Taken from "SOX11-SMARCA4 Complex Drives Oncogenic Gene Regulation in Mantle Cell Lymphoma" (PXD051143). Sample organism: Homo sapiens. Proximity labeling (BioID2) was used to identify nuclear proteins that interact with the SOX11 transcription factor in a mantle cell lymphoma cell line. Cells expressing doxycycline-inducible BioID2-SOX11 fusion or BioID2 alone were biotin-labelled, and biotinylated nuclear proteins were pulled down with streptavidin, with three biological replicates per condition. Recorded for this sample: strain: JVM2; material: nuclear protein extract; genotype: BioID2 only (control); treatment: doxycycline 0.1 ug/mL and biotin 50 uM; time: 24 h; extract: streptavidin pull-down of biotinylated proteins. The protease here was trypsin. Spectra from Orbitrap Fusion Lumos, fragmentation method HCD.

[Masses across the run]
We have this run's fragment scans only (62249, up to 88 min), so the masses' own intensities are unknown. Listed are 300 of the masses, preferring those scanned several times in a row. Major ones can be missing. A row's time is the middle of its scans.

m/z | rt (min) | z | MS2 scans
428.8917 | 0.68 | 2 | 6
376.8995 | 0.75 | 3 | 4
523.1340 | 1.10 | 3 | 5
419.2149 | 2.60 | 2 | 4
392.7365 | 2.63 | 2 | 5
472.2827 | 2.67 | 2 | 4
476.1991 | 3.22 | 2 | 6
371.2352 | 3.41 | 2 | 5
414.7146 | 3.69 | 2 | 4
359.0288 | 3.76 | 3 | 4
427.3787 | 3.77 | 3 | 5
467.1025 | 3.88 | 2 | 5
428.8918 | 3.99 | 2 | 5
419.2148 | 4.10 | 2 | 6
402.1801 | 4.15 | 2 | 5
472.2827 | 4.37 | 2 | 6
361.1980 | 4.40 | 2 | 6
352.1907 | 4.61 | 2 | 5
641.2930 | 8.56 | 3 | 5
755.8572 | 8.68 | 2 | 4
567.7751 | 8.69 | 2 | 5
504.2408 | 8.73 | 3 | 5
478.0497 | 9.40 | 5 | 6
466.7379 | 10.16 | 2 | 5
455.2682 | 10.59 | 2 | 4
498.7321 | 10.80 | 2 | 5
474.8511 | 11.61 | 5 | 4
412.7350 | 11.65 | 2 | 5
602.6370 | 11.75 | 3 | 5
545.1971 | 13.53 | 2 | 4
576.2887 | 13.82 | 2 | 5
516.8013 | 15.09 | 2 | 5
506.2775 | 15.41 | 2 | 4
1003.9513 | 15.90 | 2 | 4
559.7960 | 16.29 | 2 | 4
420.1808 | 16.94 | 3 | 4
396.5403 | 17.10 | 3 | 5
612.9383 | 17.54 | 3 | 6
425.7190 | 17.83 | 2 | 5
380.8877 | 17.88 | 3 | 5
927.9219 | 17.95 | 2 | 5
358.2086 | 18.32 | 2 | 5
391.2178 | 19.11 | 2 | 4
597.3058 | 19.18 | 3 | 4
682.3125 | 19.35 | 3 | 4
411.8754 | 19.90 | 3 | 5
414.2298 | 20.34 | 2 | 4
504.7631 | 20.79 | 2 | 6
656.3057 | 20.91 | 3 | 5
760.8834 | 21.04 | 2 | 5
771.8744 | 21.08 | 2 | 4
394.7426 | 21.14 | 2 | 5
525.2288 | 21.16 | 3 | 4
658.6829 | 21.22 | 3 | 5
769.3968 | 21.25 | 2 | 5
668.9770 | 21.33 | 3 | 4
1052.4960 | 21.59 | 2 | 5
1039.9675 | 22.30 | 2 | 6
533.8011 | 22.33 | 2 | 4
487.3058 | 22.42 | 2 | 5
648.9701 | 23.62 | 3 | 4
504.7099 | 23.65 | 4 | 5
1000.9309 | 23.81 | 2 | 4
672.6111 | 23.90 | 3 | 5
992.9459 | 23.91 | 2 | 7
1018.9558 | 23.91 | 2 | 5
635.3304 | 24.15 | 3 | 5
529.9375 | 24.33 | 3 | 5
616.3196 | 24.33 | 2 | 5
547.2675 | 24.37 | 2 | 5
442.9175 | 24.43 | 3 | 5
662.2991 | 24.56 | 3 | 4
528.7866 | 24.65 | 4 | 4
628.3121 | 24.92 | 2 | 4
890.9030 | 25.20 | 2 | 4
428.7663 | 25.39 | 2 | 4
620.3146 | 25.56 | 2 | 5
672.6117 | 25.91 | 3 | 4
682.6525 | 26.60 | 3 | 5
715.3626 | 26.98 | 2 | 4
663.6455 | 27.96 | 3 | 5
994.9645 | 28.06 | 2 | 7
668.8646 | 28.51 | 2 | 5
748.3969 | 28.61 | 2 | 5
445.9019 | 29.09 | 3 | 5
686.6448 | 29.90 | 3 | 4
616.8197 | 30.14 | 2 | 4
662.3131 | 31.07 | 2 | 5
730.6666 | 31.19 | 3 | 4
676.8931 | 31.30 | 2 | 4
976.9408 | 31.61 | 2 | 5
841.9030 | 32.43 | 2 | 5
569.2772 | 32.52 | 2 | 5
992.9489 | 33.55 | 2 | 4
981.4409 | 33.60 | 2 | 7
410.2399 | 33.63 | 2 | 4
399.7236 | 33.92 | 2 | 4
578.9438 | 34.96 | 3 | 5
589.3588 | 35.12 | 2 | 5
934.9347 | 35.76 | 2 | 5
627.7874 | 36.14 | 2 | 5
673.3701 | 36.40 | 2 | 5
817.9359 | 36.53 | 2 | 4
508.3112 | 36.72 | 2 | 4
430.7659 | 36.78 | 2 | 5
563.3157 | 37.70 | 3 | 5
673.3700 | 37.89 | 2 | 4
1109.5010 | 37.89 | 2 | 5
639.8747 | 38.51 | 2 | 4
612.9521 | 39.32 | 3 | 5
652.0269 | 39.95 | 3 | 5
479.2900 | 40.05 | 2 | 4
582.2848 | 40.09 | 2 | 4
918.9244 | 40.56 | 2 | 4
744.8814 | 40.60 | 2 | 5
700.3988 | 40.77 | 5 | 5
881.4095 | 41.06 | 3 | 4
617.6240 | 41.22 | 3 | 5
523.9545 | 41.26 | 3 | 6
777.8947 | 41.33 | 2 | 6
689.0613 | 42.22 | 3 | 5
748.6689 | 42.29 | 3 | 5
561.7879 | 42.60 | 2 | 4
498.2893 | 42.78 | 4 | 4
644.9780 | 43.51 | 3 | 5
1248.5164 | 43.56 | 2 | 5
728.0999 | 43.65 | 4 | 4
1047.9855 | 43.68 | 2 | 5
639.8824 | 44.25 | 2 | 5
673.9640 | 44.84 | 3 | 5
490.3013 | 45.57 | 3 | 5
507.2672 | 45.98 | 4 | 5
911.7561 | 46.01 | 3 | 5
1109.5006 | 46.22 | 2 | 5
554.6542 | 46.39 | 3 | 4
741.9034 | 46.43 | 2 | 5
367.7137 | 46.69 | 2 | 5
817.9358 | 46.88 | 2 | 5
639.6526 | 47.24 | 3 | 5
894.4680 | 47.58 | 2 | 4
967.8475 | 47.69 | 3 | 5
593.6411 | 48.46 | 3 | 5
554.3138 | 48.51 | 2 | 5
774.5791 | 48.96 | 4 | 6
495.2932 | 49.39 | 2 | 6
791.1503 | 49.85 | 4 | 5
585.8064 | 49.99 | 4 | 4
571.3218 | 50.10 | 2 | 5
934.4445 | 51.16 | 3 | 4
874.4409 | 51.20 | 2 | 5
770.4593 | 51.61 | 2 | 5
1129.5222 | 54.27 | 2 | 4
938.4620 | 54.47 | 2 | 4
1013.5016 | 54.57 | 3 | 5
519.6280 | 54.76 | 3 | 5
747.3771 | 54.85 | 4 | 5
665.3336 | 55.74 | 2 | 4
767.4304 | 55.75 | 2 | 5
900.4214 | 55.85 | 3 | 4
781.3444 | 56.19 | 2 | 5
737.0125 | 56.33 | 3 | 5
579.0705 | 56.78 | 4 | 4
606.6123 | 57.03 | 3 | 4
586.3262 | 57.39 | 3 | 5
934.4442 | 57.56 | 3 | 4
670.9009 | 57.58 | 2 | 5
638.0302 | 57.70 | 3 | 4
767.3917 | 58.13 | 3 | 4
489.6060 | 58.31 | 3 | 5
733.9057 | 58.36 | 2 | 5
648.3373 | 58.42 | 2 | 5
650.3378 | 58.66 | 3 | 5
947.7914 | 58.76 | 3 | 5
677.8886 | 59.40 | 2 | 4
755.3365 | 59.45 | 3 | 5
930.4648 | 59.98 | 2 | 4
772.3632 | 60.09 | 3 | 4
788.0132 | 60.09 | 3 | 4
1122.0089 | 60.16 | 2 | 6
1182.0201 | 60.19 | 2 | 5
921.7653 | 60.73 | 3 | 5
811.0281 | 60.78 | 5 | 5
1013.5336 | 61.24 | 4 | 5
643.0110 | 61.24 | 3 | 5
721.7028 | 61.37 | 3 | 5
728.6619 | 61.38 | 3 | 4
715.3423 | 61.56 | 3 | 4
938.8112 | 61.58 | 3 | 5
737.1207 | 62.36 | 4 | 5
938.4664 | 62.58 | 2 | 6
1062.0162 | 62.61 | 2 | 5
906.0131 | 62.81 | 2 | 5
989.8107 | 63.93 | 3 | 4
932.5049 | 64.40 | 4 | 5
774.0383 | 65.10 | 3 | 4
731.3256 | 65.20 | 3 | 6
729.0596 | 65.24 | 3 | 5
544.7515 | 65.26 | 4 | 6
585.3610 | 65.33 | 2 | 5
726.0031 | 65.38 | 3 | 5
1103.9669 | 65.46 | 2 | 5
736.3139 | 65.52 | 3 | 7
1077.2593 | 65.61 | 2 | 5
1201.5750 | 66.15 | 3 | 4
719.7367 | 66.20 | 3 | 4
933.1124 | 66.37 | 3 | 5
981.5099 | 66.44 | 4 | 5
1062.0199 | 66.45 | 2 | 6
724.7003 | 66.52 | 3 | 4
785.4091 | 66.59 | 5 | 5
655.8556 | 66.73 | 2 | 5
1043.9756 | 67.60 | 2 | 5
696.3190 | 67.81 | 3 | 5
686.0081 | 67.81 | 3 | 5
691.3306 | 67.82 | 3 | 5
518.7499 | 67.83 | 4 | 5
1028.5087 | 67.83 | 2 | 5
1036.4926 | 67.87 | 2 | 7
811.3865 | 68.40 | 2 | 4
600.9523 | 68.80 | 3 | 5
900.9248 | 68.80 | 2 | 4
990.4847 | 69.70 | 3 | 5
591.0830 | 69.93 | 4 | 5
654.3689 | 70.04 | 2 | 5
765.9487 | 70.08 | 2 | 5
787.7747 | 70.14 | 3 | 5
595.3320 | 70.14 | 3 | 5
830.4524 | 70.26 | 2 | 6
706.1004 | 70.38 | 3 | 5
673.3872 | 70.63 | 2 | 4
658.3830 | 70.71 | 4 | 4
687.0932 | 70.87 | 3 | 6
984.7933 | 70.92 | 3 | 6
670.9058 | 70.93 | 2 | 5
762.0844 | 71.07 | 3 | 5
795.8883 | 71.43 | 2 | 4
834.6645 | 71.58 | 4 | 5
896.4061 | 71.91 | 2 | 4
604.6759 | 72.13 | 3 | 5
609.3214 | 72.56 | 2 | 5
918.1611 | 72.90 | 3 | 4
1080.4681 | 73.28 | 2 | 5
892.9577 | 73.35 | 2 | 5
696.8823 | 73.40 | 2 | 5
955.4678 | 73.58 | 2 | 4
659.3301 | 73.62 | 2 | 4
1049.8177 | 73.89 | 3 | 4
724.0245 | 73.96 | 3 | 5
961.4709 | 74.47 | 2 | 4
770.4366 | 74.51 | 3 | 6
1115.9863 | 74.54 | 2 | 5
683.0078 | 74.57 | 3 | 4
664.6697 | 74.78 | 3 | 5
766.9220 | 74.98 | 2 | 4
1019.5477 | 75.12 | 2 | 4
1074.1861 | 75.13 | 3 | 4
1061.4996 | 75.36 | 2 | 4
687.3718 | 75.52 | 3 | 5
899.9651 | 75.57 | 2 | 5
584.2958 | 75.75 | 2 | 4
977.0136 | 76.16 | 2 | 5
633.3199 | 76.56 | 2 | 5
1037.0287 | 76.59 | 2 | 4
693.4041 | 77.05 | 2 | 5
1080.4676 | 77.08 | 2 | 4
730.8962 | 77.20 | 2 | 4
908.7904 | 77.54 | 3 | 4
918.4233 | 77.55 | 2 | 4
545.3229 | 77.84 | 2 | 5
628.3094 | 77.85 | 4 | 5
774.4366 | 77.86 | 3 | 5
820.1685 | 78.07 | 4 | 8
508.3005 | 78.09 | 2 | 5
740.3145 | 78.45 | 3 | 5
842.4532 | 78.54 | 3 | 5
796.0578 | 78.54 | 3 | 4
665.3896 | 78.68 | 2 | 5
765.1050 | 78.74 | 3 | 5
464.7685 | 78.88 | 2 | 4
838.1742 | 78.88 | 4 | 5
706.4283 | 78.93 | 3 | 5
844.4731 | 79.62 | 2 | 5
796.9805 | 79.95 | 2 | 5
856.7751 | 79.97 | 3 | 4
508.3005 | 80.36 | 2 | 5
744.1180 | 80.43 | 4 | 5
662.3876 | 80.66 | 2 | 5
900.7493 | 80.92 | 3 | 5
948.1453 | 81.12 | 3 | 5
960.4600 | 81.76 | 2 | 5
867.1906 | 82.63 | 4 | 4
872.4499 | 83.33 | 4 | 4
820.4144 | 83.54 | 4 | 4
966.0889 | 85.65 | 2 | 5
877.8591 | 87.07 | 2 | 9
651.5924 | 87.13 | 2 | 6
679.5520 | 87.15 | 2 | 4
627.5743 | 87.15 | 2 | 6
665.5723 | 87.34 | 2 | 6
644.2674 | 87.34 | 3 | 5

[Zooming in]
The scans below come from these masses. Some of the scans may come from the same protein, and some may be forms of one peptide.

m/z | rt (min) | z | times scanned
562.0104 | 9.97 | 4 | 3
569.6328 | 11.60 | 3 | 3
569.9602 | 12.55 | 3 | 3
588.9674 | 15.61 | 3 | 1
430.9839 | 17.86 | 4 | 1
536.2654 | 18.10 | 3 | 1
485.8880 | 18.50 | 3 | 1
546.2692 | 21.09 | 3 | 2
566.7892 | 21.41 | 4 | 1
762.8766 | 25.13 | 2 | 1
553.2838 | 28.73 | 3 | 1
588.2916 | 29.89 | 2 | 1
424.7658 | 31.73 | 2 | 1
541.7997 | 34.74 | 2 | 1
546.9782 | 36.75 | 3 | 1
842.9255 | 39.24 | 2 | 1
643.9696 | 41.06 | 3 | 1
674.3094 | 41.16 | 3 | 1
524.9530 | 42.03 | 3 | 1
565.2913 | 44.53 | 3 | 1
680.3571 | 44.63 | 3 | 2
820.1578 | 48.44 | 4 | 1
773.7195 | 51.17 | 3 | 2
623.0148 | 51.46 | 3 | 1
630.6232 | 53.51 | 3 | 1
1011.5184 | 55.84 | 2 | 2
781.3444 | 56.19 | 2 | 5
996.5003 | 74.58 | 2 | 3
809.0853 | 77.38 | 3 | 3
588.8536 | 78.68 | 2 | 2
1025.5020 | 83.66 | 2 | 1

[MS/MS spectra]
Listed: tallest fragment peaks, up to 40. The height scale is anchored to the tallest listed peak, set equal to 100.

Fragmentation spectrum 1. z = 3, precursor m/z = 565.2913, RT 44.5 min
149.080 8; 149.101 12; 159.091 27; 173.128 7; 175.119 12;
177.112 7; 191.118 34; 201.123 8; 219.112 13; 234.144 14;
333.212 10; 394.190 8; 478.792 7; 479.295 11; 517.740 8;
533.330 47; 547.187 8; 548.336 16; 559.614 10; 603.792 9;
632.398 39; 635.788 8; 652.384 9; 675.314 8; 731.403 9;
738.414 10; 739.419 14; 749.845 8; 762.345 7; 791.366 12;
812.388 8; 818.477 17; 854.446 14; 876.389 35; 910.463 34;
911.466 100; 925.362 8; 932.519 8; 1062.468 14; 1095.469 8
Top candidate: LREM[Oxidation]ESNWVSLVSK (0.99)
Fragment annotation:
159.091	Imm-W
173.128	int. SL-CO
191.118	b3-H2O²⁺
201.123	int. SL
234.144	y2
333.212	y3
533.330	y5
559.614	p-NH3³⁺
632.398	y6
675.314	b5
762.345	b6
812.388	b7-CH4SO
818.477	y7
876.389	b7
932.519	y8
1062.468	b8

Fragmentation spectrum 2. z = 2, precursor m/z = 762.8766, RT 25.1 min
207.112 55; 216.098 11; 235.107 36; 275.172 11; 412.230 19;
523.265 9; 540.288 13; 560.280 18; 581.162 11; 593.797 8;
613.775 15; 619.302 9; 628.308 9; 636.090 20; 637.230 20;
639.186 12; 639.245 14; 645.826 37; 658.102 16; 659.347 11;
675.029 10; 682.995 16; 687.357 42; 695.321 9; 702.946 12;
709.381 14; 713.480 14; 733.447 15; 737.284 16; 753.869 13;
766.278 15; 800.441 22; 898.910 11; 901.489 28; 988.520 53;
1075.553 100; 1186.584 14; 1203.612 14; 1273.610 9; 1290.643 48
Top candidate: SFSQSSTLFQHQK (0.99)
Fragment annotation:
207.112	a2
216.098	int. SQ
235.107	b2
275.172	y2
412.230	y3
523.265	y4-NH3
540.288	y4
593.797	y10-NH3²⁺
645.826	y11²⁺
687.357	y5
753.869	p-H2O²⁺
800.441	y6
901.489	y7
988.520	y8
1075.553	y9
1186.584	y10-NH3
1203.612	y10
1273.610	y11-NH3
1290.643	y11

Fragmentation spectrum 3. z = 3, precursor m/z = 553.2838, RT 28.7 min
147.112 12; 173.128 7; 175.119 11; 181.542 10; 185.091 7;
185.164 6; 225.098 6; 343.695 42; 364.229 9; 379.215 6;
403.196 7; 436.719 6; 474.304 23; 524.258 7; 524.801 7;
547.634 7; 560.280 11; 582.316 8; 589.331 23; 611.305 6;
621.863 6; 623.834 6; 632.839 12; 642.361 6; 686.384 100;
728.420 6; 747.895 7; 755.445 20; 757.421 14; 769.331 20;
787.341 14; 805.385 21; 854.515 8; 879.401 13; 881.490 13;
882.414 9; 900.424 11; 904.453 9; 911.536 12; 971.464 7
Top candidate: NLHM[Oxidation]TSSLAPDSLVR isolated at M+1 (0.85) / NLH[Oxidation]MTSSLAPDSLVR isolated at M+1 (0.05)
The site of the modification is ambiguous.
Fragment annotation for the first candidate:
175.119	y1
343.695	y6²⁺
379.215	y7²⁺
474.304	y4
589.331	y5
686.384	y6
757.421	y7
769.331	b7-H2O
787.341	b7
882.414	b8-H2O
900.424	b8
971.464	b9

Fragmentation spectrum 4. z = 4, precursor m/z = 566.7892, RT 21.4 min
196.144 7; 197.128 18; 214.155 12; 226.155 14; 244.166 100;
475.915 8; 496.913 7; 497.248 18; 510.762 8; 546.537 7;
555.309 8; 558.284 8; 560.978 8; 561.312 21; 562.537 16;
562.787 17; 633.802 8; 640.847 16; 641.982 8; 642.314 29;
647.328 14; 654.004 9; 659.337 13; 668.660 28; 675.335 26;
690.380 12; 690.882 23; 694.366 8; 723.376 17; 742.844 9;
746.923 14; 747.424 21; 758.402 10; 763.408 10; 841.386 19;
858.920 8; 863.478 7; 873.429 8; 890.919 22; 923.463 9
Top candidate: QLVARPDVVEM[Oxidation]HDVTAQDPK (0.90)
Fragment annotation:
214.155	a2
226.155	y2-H2O
244.166	y2
558.284	y5
562.537	p-NH3⁴⁺
562.787	p-NH3⁴⁺+i
641.982	y17³⁺
642.314	y6-NH3
659.337	y6
742.844	y13²⁺
758.402	y7
763.408	b7-NH3
873.429	y8

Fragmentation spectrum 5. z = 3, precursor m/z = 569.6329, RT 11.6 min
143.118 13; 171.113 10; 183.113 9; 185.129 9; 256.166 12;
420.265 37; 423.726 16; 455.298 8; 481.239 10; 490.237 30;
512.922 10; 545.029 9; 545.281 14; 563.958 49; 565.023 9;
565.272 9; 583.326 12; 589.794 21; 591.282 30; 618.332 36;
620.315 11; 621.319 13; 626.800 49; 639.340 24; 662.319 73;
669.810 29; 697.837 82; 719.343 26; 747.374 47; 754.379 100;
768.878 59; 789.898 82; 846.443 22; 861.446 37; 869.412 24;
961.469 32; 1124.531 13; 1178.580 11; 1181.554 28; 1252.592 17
Top candidate: KALAAAGYDVEKNNSR (0.99)
Fragment annotation:
183.113	b2-NH3
185.129	int. AL
256.166	int. ALA
423.726	y7²⁺
455.298	b5
481.239	y8²⁺
490.237	y4
545.281	b11²⁺
563.958	p-NH3³⁺
591.282	y10²⁺
618.332	y5
626.800	y11²⁺
662.319	y12²⁺
697.837	y13²⁺
747.374	y6
754.379	y14²⁺
789.898	y15²⁺
846.443	y7
861.446	b9
961.469	y8
1124.531	y9
1181.554	y10
1252.592	y11

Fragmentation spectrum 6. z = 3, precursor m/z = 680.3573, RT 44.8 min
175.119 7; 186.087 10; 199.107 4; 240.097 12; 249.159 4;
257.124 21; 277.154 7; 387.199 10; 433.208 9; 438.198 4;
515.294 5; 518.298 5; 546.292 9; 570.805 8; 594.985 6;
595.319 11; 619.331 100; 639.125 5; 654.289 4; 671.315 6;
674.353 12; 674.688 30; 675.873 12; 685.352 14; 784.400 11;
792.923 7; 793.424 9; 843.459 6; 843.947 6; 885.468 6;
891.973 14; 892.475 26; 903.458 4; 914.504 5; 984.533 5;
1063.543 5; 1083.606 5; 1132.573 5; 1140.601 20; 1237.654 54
Top candidate: QGAPTSFLPPEASQLKPDR (0.99)
Fragment annotation:
175.119	y1
186.087	b2
199.107	int. PT
240.097	b3-NH3
257.124	b3
387.199	y3
433.208	int. PTSF
438.198	b5-NH3
515.294	y4
546.292	int. PTSFL
570.805	y10²⁺
594.985	y16³⁺
595.319	y16³⁺+i
619.331	y11²⁺
671.315	b7-H2O
674.353	p-H2O³⁺
675.873	y12²⁺
784.400	b8-H2O
792.923	y14²⁺
793.424	y14²⁺+i
891.973	y16²⁺
892.475	y16²⁺+i
914.504	y8
1140.601	y10
1237.654	y11
Probably mixed in: YIVVSLPPTGEGK [z=2] - b2 277.154, y7 685.352, y9 885.468, y10 984.533, y11 1083.606

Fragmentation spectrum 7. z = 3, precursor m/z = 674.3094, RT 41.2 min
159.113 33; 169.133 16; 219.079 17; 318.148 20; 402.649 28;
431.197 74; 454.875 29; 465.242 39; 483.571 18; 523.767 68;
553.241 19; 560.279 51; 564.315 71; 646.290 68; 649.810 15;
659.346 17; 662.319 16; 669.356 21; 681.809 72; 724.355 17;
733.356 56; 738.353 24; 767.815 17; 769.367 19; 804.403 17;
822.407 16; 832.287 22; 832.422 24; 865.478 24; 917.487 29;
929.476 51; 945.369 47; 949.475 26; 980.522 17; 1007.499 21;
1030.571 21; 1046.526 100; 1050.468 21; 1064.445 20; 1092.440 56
Top candidate: C[Carbamidomethyl]C[Carbamidomethyl]NHPYLFPVAAM[Oxidation]EAPK (0.35)
Fragment annotation:
465.242	y9²⁺
662.319	y6
669.356	y7-CH4SO
733.356	y7
832.287	b6
832.422	y8
865.478	y9-CH4SO
929.476	y9
945.369	b7
1064.445	a8
1092.440	b8

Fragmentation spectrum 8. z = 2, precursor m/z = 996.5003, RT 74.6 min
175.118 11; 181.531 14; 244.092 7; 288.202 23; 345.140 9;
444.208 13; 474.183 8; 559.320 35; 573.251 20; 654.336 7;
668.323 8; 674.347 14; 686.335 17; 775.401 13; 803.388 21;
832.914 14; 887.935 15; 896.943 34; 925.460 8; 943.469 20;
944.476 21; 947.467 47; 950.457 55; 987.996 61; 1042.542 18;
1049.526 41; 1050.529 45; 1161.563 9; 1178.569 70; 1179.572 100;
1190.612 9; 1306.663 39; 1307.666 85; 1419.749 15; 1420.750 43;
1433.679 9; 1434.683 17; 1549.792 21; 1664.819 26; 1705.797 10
Top candidate: VTQDELKEVFEDAAEIR (0.99)
Fragment annotation:
175.118	y1
244.092	int. QD
288.202	y2
345.140	int. TQD
444.208	b4
474.183	int. TQDE
559.320	y5
573.251	b5
668.323	b6-H2O
674.347	y6
686.335	b6
803.388	y7
887.935	y15-NH3²⁺
925.460	b8-H2O
943.469	b8
944.476	b8+i
950.457	y8
1042.542	b9
1049.526	y9
1050.529	y9+i
1178.569	y10
1179.572	y10+i
1306.663	y11
1419.749	y12
1433.679	b12

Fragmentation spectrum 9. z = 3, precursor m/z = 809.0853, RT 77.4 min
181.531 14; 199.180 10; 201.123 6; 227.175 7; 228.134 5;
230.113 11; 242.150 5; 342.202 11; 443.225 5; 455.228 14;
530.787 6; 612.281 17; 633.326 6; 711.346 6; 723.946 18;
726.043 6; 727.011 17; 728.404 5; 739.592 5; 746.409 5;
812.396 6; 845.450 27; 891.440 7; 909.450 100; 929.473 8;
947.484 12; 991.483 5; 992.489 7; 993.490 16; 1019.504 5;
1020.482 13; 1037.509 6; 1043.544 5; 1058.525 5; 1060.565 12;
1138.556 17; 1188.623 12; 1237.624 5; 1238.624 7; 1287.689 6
Top candidate: LLDFGSLSNLQVTQPTVGM[Oxidation]NFK (0.99)
Fragment annotation:
199.180	a2
201.123	int. SL
227.175	b2
228.134	int. NL
230.113	int. TQ
242.150	int. LQ
342.202	b3
443.225	int. SNLQ
455.228	y8²⁺
612.281	y5
633.326	b6
711.346	y6
728.404	b7-H2O
746.409	b7
812.396	y7
845.450	y8-CH4SO
891.440	y8-H2O
909.450	y8
929.473	b9-H2O
947.484	b9
1019.504	y9-H2O
1020.482	y9-NH3
1037.509	y9
1043.544	b10-NH3
1060.565	b10
1138.556	y10
1188.623	b11
1237.624	y11
1287.689	b12

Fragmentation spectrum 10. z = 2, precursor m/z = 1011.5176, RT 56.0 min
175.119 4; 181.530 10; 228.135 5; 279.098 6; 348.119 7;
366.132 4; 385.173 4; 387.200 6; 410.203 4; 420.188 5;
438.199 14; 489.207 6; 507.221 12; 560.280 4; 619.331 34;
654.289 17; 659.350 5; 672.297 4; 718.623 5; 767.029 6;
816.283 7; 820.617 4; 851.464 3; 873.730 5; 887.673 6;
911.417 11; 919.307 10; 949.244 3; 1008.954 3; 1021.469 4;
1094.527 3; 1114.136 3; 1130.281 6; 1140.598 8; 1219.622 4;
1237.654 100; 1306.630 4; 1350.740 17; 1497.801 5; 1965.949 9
Compared with scan 6, the neutral mass is about 17.03 Da lighter. Recurring here: scan 6's y1, y3, y10, y11 and y11²⁺.
Top candidate: [Gln->pyro-Glu]-QGAPTSFLPPEASQLKPDR (0.90)
Fragment annotation:
175.119	y1
385.173	int. PEAS
387.200	y3
410.203	a5
420.188	b5-H2O
438.199	b5
507.221	b6-H2O
619.331	y11²⁺
654.289	b7-H2O
672.297	b7
1140.598	y10
1237.654	y11
1350.740	y12
1497.801	y13

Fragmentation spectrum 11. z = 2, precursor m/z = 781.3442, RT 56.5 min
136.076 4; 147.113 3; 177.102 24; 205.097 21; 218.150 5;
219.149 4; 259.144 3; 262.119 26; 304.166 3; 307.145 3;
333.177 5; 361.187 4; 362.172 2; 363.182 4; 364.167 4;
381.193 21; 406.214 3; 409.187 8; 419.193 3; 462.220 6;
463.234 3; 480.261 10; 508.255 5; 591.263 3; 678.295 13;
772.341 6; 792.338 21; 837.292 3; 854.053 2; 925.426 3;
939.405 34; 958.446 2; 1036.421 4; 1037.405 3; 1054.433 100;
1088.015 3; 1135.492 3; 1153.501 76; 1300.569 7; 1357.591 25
Top candidate: GFGFVDFNSEEDAK (0.99)
Fragment annotation:
147.113	y1
177.102	a2
205.097	b2
218.150	y2
262.119	b3
304.166	int. GFV
333.177	y3
362.172	int. FVD
381.193	a4
409.187	b4
419.193	int. GFVD
462.220	y4
480.261	a5
508.255	b5
591.263	y5
678.295	y6
772.341	p-H2O²⁺
792.338	y7
939.405	y8
1036.421	y9-H2O
1037.405	y9-NH3
1054.433	y9
1135.492	y10-H2O
1153.501	y10
1300.569	y11
1357.591	y12

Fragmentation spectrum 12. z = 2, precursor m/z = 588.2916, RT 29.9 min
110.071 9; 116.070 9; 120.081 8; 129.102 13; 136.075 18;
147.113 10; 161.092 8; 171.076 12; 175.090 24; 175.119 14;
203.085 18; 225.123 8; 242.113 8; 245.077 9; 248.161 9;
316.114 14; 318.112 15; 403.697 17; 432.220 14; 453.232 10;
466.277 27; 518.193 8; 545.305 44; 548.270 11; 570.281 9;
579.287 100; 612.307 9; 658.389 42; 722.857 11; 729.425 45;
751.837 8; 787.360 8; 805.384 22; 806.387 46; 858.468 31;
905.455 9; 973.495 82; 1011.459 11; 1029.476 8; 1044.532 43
Top candidate: MADEAILQER (0.99)
Fragment annotation:
175.090	a2
175.119	y1
203.085	b2
245.077	int. DE
316.114	int. ADE
318.112	b3
432.220	y3
518.193	b5
545.305	y4
579.287	p-H2O²⁺
658.389	y5
729.425	y6
858.468	y7
973.495	y8
1044.532	y9

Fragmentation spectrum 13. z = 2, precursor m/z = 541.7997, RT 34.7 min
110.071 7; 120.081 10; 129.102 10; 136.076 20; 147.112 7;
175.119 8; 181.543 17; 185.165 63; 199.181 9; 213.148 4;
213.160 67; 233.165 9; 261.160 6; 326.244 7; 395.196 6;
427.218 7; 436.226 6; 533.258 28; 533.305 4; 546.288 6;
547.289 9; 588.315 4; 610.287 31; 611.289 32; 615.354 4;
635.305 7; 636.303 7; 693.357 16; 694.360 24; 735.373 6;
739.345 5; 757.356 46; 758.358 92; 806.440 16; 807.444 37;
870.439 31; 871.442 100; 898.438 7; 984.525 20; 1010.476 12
Top candidate: VLIFSQM[Oxidation]TK (0.99)
Fragment annotation:
120.081	Imm-F
129.102	y1-H2O
147.112	y1
185.165	a2
213.160	b2
326.244	b3
395.196	y3
546.288	y5-CH4SO
610.287	y5
693.357	y6-CH4SO
739.345	y6-H2O
757.356	y6
806.440	y7-CH4SO
870.439	y7

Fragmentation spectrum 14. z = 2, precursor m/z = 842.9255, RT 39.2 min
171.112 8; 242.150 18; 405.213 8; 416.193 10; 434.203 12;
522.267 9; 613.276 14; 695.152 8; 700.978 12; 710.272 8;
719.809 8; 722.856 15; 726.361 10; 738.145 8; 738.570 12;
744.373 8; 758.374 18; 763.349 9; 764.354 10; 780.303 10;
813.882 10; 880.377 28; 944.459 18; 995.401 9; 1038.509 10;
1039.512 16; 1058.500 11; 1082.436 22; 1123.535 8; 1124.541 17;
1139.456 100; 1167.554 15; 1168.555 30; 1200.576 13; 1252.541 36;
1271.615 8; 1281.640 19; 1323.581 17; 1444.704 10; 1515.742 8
Top candidate: GIAYIEFKTEADAEK (0.90)
Fragment annotation:
171.112	b2
242.150	b3
405.213	b4
763.349	y7
1038.509	y9
1167.554	y10
Probably mixed in: GSAFAIGSDGLC[Carbamidomethyl]C[Carbamidomethyl]QSR [z=2] - b5 434.203, y5 710.272, y7 880.377, y8 995.401, y9 1082.436, y10 1139.456, y11 1252.541, y12 1323.581

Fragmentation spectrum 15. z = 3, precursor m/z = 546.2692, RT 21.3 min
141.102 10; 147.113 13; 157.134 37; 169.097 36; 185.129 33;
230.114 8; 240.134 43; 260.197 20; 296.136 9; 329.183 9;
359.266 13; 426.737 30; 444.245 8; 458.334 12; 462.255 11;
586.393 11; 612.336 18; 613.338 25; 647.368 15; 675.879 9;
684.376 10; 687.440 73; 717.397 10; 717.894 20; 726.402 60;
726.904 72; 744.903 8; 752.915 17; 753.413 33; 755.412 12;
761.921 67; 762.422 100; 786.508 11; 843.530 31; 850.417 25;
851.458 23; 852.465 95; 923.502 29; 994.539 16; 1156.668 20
Top candidate: no peptide assigned

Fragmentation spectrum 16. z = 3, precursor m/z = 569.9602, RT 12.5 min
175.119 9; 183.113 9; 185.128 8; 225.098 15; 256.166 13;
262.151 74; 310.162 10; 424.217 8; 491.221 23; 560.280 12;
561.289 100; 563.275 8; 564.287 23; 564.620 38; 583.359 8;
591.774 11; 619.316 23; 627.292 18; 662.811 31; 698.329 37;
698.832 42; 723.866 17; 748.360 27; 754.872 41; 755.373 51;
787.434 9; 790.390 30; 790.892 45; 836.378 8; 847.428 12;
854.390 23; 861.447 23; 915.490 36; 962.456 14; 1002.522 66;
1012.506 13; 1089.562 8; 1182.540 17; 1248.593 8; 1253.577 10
Relative to scan 5, the neutral mass is about 0.98 Da heavier. Shared peaks include scan 5's b9. Moved by the same mass, divided by the ion's charge: scan 5's y4 to 491.221, y5 to 619.316, y6 to 748.360, y7 to 847.428, y7²⁺ to 424.217.
Top candidate: KALAAAGYDVEKNN[Deamidated]SR (0.98)
Fragment annotation:
175.119	y1
183.113	b2-NH3
185.128	int. AL
256.166	int. ALA
262.151	y2
310.162	y5²⁺
424.217	y7²⁺
491.221	y4
564.287	p-NH3³⁺
564.620	p-NH3³⁺+i
583.359	b7
591.774	y10²⁺
619.316	y5
627.292	y11²⁺
662.811	y12²⁺
698.329	y13²⁺
698.832	y13²⁺+i
723.866	b14²⁺
748.360	y6
754.872	y14²⁺
755.373	y14²⁺+i
790.390	y15²⁺
790.892	y15²⁺+i
847.428	y7
861.447	b9
962.456	y8
1089.562	b11
1182.540	y10
1253.577	y11

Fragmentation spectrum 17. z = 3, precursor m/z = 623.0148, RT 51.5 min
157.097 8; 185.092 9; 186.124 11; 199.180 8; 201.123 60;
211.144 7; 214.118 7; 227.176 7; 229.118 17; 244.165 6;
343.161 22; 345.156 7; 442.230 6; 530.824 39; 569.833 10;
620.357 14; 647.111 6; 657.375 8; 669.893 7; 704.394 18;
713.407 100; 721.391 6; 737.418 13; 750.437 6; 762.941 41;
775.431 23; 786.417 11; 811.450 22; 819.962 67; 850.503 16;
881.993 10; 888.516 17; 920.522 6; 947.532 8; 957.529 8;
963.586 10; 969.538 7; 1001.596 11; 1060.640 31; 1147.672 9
Top candidate: DLNVSVTHLIAGEVGSKK (0.99)
Fragment annotation:
157.097	int. VG
186.124	int. NV-CO
199.180	int. LI-CO
201.123	a2
214.118	int. NV
227.176	int. LI
229.118	b2
343.161	b3
442.230	b4
569.833	y11²⁺
620.357	y12²⁺
669.893	y13²⁺
704.394	y7
713.407	y14²⁺
762.941	y15²⁺
775.431	y8
811.450	y16-NH3²⁺
819.962	y16²⁺
888.516	y9
1001.596	y10

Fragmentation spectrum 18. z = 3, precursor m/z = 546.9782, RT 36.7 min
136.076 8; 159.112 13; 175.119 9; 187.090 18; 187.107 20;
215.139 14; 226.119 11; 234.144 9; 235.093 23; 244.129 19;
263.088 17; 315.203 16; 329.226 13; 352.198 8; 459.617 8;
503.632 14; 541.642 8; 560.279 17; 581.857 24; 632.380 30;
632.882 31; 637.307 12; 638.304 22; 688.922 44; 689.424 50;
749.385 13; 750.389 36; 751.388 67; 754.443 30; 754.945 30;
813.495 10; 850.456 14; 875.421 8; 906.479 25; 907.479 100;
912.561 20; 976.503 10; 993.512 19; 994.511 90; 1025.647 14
Top candidate: MMLTHLVVRPGLGSK (0.99)
Fragment annotation:
234.144	y2
235.093	a2
263.088	b2
352.198	int. LTH
459.617	y13³⁺
581.857	y11²⁺
632.380	y12²⁺
632.882	y12²⁺+i
688.922	y13²⁺
689.424	y13²⁺+i
754.443	y14²⁺
754.945	y14²⁺+i
813.495	y8
912.561	y9
1025.647	y10

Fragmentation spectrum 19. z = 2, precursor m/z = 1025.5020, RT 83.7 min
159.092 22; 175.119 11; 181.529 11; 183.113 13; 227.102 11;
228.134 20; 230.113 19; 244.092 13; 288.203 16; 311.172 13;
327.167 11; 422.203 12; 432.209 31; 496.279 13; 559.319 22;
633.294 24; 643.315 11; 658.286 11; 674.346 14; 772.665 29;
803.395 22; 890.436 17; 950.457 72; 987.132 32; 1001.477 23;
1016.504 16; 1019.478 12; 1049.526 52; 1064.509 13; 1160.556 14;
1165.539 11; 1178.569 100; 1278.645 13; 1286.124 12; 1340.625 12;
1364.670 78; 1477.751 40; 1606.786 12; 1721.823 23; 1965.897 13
Relative to scan 8, the neutral mass is about 58.00 Da heavier. Recurring here: that scan's y1, y2, y5, y6, y7, y8, y9 and y10. Moved by the same mass: that scan's b8 to 1001.477, y11 to 1364.670, y12 to 1477.751.
Top candidate: VTQDELK[Carboxymethyl]EVFEDAAEIR (0.75)
Fragment annotation:
175.119	y1
183.113	b2-H2O
230.113	int. TQ
244.092	int. QD
288.203	y2
311.172	b3-H2O
559.319	y5
674.346	y6
803.395	y7
950.457	y8
1001.477	b8
1016.504	p-H2O²⁺
1049.526	y9
1160.556	y10-H2O
1178.569	y10
1364.670	y11
1477.751	y12
1606.786	y13
1721.823	y14

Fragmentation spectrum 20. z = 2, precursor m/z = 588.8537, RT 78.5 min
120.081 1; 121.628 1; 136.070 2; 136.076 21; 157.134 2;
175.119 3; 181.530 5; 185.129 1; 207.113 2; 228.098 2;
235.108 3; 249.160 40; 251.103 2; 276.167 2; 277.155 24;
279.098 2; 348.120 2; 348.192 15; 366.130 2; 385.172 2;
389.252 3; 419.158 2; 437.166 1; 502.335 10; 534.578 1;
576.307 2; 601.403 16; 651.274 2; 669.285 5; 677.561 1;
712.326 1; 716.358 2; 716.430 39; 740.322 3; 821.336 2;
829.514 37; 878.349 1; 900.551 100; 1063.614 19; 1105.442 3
Top candidate: LYALDVLLTR (0.99)
Fragment annotation:
136.076	Imm-Y
157.134	int. AL-CO
175.119	y1
185.129	int. AL
207.113	int. YA-CO
235.108	int. YA
249.160	a2
276.167	y2
277.155	b2
348.192	b3
389.252	y3
502.335	y4
576.307	b5
601.403	y5
716.430	y6
829.514	y7
900.551	y8
1063.614	y9

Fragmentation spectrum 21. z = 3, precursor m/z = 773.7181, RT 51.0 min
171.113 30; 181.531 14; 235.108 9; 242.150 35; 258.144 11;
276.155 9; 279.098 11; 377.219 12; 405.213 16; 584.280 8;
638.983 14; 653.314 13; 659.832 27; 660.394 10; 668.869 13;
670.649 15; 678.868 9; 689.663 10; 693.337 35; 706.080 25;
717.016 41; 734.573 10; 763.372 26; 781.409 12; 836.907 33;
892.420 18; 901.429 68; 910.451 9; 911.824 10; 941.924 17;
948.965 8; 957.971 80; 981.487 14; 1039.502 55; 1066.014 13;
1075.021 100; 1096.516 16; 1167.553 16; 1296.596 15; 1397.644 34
Compared with scan 14, the neutral mass is about 634.30 Da heavier. The peaks in common include that scan's b2, b3 and b4. Moved by the same mass: that scan's y7 to 1397.644 (y12 here).
Top candidate: GIAYIEFKTEADAEKTFEEK (0.99)
Fragment annotation:
171.113	b2
235.108	int. AY
242.150	b3
258.144	y2-H2O
276.155	y2
377.219	a4
405.213	b4
584.280	y10²⁺
653.314	y5
693.337	y17³⁺
717.016	y18³⁺
763.372	y13²⁺
781.409	y6
836.907	y14²⁺
892.420	y15-H2O²⁺
901.429	y15²⁺
910.451	y7
948.965	b17-H2O²⁺
957.971	b17²⁺
981.487	y8
1039.502	y17²⁺
1066.014	y18-H2O²⁺
1075.021	y18²⁺
1096.516	y9
1167.553	y10
1296.596	y11
1397.644	y12

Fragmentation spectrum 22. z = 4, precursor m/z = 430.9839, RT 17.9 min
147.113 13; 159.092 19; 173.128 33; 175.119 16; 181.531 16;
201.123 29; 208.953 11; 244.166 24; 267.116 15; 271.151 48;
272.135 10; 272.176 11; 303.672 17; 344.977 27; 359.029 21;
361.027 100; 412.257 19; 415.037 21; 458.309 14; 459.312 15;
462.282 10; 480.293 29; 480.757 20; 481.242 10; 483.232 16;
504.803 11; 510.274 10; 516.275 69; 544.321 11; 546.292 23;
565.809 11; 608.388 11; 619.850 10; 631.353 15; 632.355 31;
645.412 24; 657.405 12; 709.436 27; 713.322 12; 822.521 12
Top candidate: RNPDTQ[Deamidated]WITKPVHK (0.95)
Fragment annotation:
147.113	y1
159.092	Imm-W
271.151	b2
462.282	y4-H2O
480.293	y4
483.232	b4
504.803	y8²⁺
608.388	y5
619.850	y10²⁺
709.436	y6
713.322	b6
822.521	y7

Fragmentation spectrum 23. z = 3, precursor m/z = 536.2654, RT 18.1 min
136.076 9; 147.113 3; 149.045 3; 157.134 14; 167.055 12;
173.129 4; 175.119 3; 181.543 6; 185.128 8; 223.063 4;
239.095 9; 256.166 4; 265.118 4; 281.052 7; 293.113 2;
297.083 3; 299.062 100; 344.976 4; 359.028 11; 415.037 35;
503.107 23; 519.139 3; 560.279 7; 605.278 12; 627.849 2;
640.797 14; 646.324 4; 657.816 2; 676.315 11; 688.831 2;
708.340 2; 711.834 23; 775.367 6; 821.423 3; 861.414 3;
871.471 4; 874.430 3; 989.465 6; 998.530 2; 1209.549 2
Top candidate: ALAAAGYDVEKNNS[Formyl]R (0.85)
Fragment annotation:
136.076	Imm-Y
157.134	a2
175.119	y1
185.128	b2
256.166	b3
605.278	y10²⁺
640.797	y11²⁺
646.324	y5
676.315	y12²⁺
711.834	y13²⁺
775.367	y6
874.430	y7
989.465	y8
1209.549	y10

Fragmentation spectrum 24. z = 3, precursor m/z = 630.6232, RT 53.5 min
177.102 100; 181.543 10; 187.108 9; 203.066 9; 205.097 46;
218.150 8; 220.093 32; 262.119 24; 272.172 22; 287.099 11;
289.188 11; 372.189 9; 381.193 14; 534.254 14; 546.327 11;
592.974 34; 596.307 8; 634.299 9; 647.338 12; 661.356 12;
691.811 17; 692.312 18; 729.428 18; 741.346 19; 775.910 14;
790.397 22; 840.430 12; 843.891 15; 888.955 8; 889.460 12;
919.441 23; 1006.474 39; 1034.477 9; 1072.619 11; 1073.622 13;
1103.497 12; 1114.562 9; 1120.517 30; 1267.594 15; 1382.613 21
Against scan 11, this peptide measures about 328.17 Da heavier. Shared peaks include that scan's b2, b3 and y2. Shifted by that mass: scan 11's y3 to 661.356 (y6 here), y4 to 790.397 (y7 here), y5 to 919.441 (y8 here), y6 to 1006.474 (y9 here), y7 to 1120.517 (y10 here).
Top candidate: GFGFVDFNSEEDAK[Carboxymethyl]AAK (0.75)
Fragment annotation:
177.102	a2
205.097	b2
218.150	y2
262.119	b3
289.188	y3
546.327	y5
634.299	y11²⁺
661.356	y6
691.811	y12²⁺
692.312	y12²⁺+i
741.346	y13²⁺
790.397	y7
919.441	y8
1006.474	y9
1103.497	y10-NH3
1120.517	y10
1267.594	y11
1382.613	y12

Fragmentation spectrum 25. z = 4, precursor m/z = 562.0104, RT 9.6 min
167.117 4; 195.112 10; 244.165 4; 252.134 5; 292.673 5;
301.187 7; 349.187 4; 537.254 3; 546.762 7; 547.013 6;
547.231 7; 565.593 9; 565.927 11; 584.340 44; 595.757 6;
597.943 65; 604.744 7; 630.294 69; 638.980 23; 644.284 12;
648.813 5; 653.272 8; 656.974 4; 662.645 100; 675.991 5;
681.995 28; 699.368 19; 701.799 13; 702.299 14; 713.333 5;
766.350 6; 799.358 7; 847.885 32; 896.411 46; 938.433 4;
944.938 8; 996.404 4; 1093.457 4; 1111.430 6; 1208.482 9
Top candidate: GPPPPPGDENREM[Carbamidomethyl]DDPSVGPK (0.10) / GPPPPPGDENRE[Carbamidomethyl]MDDPSVGPK (0.10) / GPPPPPGDE[Carbamidomethyl]NREMDDPSVGPK (0.10)
The site of the modification is ambiguous.
Fragment annotation for the first candidate:
244.165	y2
252.134	b3
292.673	y6²⁺
301.187	y3
349.187	b4
584.340	y6
699.368	y7

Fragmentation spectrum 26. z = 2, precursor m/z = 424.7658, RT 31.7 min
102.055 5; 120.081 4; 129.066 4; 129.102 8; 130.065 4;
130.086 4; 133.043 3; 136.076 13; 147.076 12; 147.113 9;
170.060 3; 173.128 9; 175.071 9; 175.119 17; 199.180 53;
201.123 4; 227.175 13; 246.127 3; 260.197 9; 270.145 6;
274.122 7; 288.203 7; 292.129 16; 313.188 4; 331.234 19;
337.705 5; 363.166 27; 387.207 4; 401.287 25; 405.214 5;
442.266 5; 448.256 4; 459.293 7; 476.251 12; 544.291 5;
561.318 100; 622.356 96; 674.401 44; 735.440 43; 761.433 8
Top candidate: LLYQALK (0.99)
Fragment annotation:
129.102	y1-H2O
130.086	y1-NH3
136.076	Imm-Y
147.113	y1
199.180	a2
227.175	b2
260.197	y2
292.129	int. YQ
313.188	int. QAL
331.234	y3
363.166	int. YQA
405.214	int. LYQ
442.266	y4-NH3
459.293	y4
476.251	int. LYQA
622.356	y5
735.440	y6

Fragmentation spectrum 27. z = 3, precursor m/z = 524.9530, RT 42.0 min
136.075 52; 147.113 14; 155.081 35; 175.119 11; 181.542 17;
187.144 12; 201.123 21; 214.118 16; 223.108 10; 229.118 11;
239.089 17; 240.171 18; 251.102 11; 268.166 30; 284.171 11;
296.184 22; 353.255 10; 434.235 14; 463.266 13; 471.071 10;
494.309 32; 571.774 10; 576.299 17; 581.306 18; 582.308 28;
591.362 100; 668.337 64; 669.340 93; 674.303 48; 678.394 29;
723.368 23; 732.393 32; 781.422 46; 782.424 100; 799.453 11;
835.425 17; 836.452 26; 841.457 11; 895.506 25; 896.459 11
Top candidate: LKDLFDYSPPLHK (0.99)
Fragment annotation:
136.075	Imm-Y
147.113	y1
284.171	y2
296.184	y5²⁺
494.309	y4
591.362	y5
678.394	y6
732.393	b6
841.457	y7
Probably mixed in: GPILSFASTR [z=2] - b2 155.081, y1 175.119, b3 268.166, y4 434.235, y5 581.306, y6 668.337, y7 781.422

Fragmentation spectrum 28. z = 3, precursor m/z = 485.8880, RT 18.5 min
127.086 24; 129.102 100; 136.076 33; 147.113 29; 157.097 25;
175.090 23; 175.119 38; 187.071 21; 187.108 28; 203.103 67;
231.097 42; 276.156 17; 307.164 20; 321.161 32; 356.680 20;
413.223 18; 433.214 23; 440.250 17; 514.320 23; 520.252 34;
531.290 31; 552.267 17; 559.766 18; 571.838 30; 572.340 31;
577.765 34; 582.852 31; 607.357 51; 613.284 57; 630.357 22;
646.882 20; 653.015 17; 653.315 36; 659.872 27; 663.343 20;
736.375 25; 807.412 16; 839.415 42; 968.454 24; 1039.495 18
Top candidate: TEADAEK[Carboxymethyl]TFEEK (0.75)
Fragment annotation:
129.102	y1-H2O
147.113	y1
203.103	y3²⁺
231.097	b2
276.156	y2
520.252	y8²⁺
552.267	y4
577.765	y9²⁺
613.284	y10²⁺
653.315	y5
839.415	y6
968.454	y7
1039.495	y8

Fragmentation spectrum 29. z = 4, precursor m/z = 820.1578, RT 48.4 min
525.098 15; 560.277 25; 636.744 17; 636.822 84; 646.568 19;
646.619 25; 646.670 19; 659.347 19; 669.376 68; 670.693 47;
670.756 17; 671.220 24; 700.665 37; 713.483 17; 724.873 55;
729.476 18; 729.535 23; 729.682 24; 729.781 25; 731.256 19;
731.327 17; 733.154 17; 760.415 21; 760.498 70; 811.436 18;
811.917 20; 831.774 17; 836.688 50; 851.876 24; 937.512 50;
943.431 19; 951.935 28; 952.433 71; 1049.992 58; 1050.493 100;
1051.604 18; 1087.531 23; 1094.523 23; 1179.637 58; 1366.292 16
Top candidate: LDQDRLPVIEPVSINEENEGFEHNTQVR (0.60)
Fragment annotation:
851.876	y14²⁺
937.512	b8
951.935	y16²⁺
1049.992	y18²⁺
1050.493	y18²⁺+i
1087.531	y9
1179.637	b10

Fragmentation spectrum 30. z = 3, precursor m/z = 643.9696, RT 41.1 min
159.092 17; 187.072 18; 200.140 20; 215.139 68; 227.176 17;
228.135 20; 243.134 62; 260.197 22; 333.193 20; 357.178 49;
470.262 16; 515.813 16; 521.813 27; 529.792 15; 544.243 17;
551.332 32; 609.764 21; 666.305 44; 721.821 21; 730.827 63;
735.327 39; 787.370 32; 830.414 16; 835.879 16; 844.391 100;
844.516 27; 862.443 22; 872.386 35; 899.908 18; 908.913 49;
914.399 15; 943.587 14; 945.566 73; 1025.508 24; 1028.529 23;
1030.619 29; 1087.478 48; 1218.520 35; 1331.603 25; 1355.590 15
Top candidate: IENLELMSQHGC[Carbamidomethyl]NAWK (0.99)
Fragment annotation:
159.092	Imm-W
200.140	int. NL-CO
215.139	a2
228.135	int. NL
243.134	b2
333.193	y2
357.178	b3
470.262	b4
544.243	y9²⁺
609.764	y10²⁺
666.305	y11²⁺
721.821	y12-H2O²⁺
730.827	y12²⁺
735.327	y6
787.370	y13²⁺
835.879	y14-NH3²⁺
844.391	y14²⁺
872.386	y7
899.908	y15-H2O²⁺
908.913	y15²⁺
1087.478	y9
1218.520	y10
1331.603	y11
Probably mixed in: DAASVDKVLELK [z=2] - b2 187.072, y2 260.197, y7 844.516, y8 943.587, b10 1028.529, y9 1030.619

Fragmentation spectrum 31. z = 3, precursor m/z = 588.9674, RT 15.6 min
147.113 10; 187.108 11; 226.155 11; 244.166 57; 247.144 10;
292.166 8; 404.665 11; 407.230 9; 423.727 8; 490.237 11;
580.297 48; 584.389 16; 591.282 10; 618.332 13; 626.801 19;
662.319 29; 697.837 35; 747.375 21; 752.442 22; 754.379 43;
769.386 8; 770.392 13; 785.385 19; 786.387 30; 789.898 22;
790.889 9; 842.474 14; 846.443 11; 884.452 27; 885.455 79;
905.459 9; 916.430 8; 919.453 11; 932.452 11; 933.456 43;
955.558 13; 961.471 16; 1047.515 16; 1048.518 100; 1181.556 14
Compared with scan 5, the neutral mass is about 58.00 Da heavier. Shared peaks include that scan's y8, y10, y10²⁺, y11²⁺, y12²⁺, y13²⁺, y14²⁺ and y15²⁺. Shifted by that mass: scan 5's b9 to 919.453.
Top candidate: K[Carboxymethyl]ALAAAGYDVEKNNSR (0.75)
Fragment annotation:
423.727	y7²⁺
490.237	y4
591.282	y10²⁺
618.332	y5
626.801	y11²⁺
662.319	y12²⁺
697.837	y13²⁺
747.375	y6
754.379	y14²⁺
789.898	y15²⁺
846.443	y7
919.453	b9
961.471	y8
1181.556	y10

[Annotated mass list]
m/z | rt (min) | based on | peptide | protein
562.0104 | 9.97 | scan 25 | GPPPPPGDENREM[Carbamidomethyl]DDPSVGPK (only a guess) | SF3B2, if the peptide is right
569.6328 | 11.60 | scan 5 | KALAAAGYDVEKNNSR | H1-4 (or a close relative)
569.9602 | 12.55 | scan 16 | KALAAAGYDVEKNN[Deamidated]SR | H1-4 (or a close relative)
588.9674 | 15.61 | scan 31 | K[Carboxymethyl]ALAAAGYDVEKNNSR (uncertain) | H1-4 (or a close relative), if the peptide is right
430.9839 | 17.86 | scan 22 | RNPDTQ[Deamidated]WITKPVHK | RPL15
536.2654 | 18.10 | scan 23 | ALAAAGYDVEKNNS[Formyl]R | H1-4 (or a close relative)
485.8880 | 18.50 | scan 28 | TEADAEK[Carboxymethyl]TFEEK (uncertain) | NCL, if the peptide is right
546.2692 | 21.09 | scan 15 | unlabelled | -
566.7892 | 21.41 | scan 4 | QLVARPDVVEM[Oxidation]HDVTAQDPK | SF3B2
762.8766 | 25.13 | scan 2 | SFSQSSTLFQHQK | ZNF22
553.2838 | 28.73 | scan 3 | NLHM[Oxidation]TSSLAPDSLVR isolated at M+1 (site uncertain) | INO80
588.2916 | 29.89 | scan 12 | MADEAILQER | NCOA5
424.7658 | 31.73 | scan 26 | LLYQALK | INO80
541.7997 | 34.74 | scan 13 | VLIFSQM[Oxidation]TK | CHD4 (or a close relative)
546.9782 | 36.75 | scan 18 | MMLTHLVVRPGLGSK | CHD4 (or a close relative)
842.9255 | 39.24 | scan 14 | GIAYIEFKTEADAEK | NCL
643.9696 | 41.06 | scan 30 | IENLELMSQHGC[Carbamidomethyl]NAWK | BCAS2
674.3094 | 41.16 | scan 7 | C[Carbamidomethyl]C[Carbamidomethyl]NHPYLFPVAAM[Oxidation]EAPK (only a guess) | CHD4, if the peptide is right
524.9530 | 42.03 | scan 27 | LKDLFDYSPPLHK | BCLAF1
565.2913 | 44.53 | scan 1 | LREM[Oxidation]ESNWVSLVSK | BCAS2
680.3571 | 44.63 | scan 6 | QGAPTSFLPPEASQLKPDR | HNRNPUL1
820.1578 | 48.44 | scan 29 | LDQDRLPVIEPVSINEENEGFEHNTQVR (uncertain) | NSMCE4A, if the peptide is right
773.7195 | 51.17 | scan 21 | GIAYIEFKTEADAEKTFEEK | NCL
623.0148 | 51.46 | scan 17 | DLNVSVTHLIAGEVGSKK | TOPBP1
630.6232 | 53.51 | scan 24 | GFGFVDFNSEEDAK[Carboxymethyl]AAK (uncertain) | NCL, if the peptide is right
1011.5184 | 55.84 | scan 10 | [Gln->pyro-Glu]-QGAPTSFLPPEASQLKPDR | HNRNPUL1
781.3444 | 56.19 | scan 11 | GFGFVDFNSEEDAK | NCL
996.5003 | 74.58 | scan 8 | VTQDELKEVFEDAAEIR | NCL
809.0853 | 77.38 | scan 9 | LLDFGSLSNLQVTQPTVGM[Oxidation]NFK | RPS17
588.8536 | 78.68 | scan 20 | LYALDVLLTR | INO80
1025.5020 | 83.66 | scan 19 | VTQDELK[Carboxymethyl]EVFEDAAEIR (uncertain) | NCL, if the peptide is right

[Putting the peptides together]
- Scans 1 and 30: 2 peptides of Pre-mRNA-splicing factor SPF27 (BCAS2, O75934). These scans cover residues 121-136 and 178-191 of its 225 residues.
- Scans 3, 20 and 26: 3 peptides of Chromatin-remodeling ATPase INO80 (INO80, Q9ULG1). These scans cover residues 773-779, 1103-1112 and 1530-1544 of its 1556 residues.
- Scans 5, 16 and 23: 2 peptides of Histone H1.4 (H1-4, P10412). These scans cover residues 64-79 of its 219 residues. Each could also come from a close relative. Scan 31 may belong here too.
- Scans 8, 11, 14 and 21: 4 peptides of Nucleolin (NCL, P19338). These scans cover residues 404-420, 430-449 and 611-624 of its 710 residues. Scans 19, 24 and 28 may belong here too.
- Scans 13 and 18: 2 peptides of Chromodomain-helicase-DNA-binding protein 4 (CHD4, Q14839). These scans cover residues 1069-1077 and 1192-1206 of its 1912 residues. Each could also come from a close relative. Scan 7 may belong here too.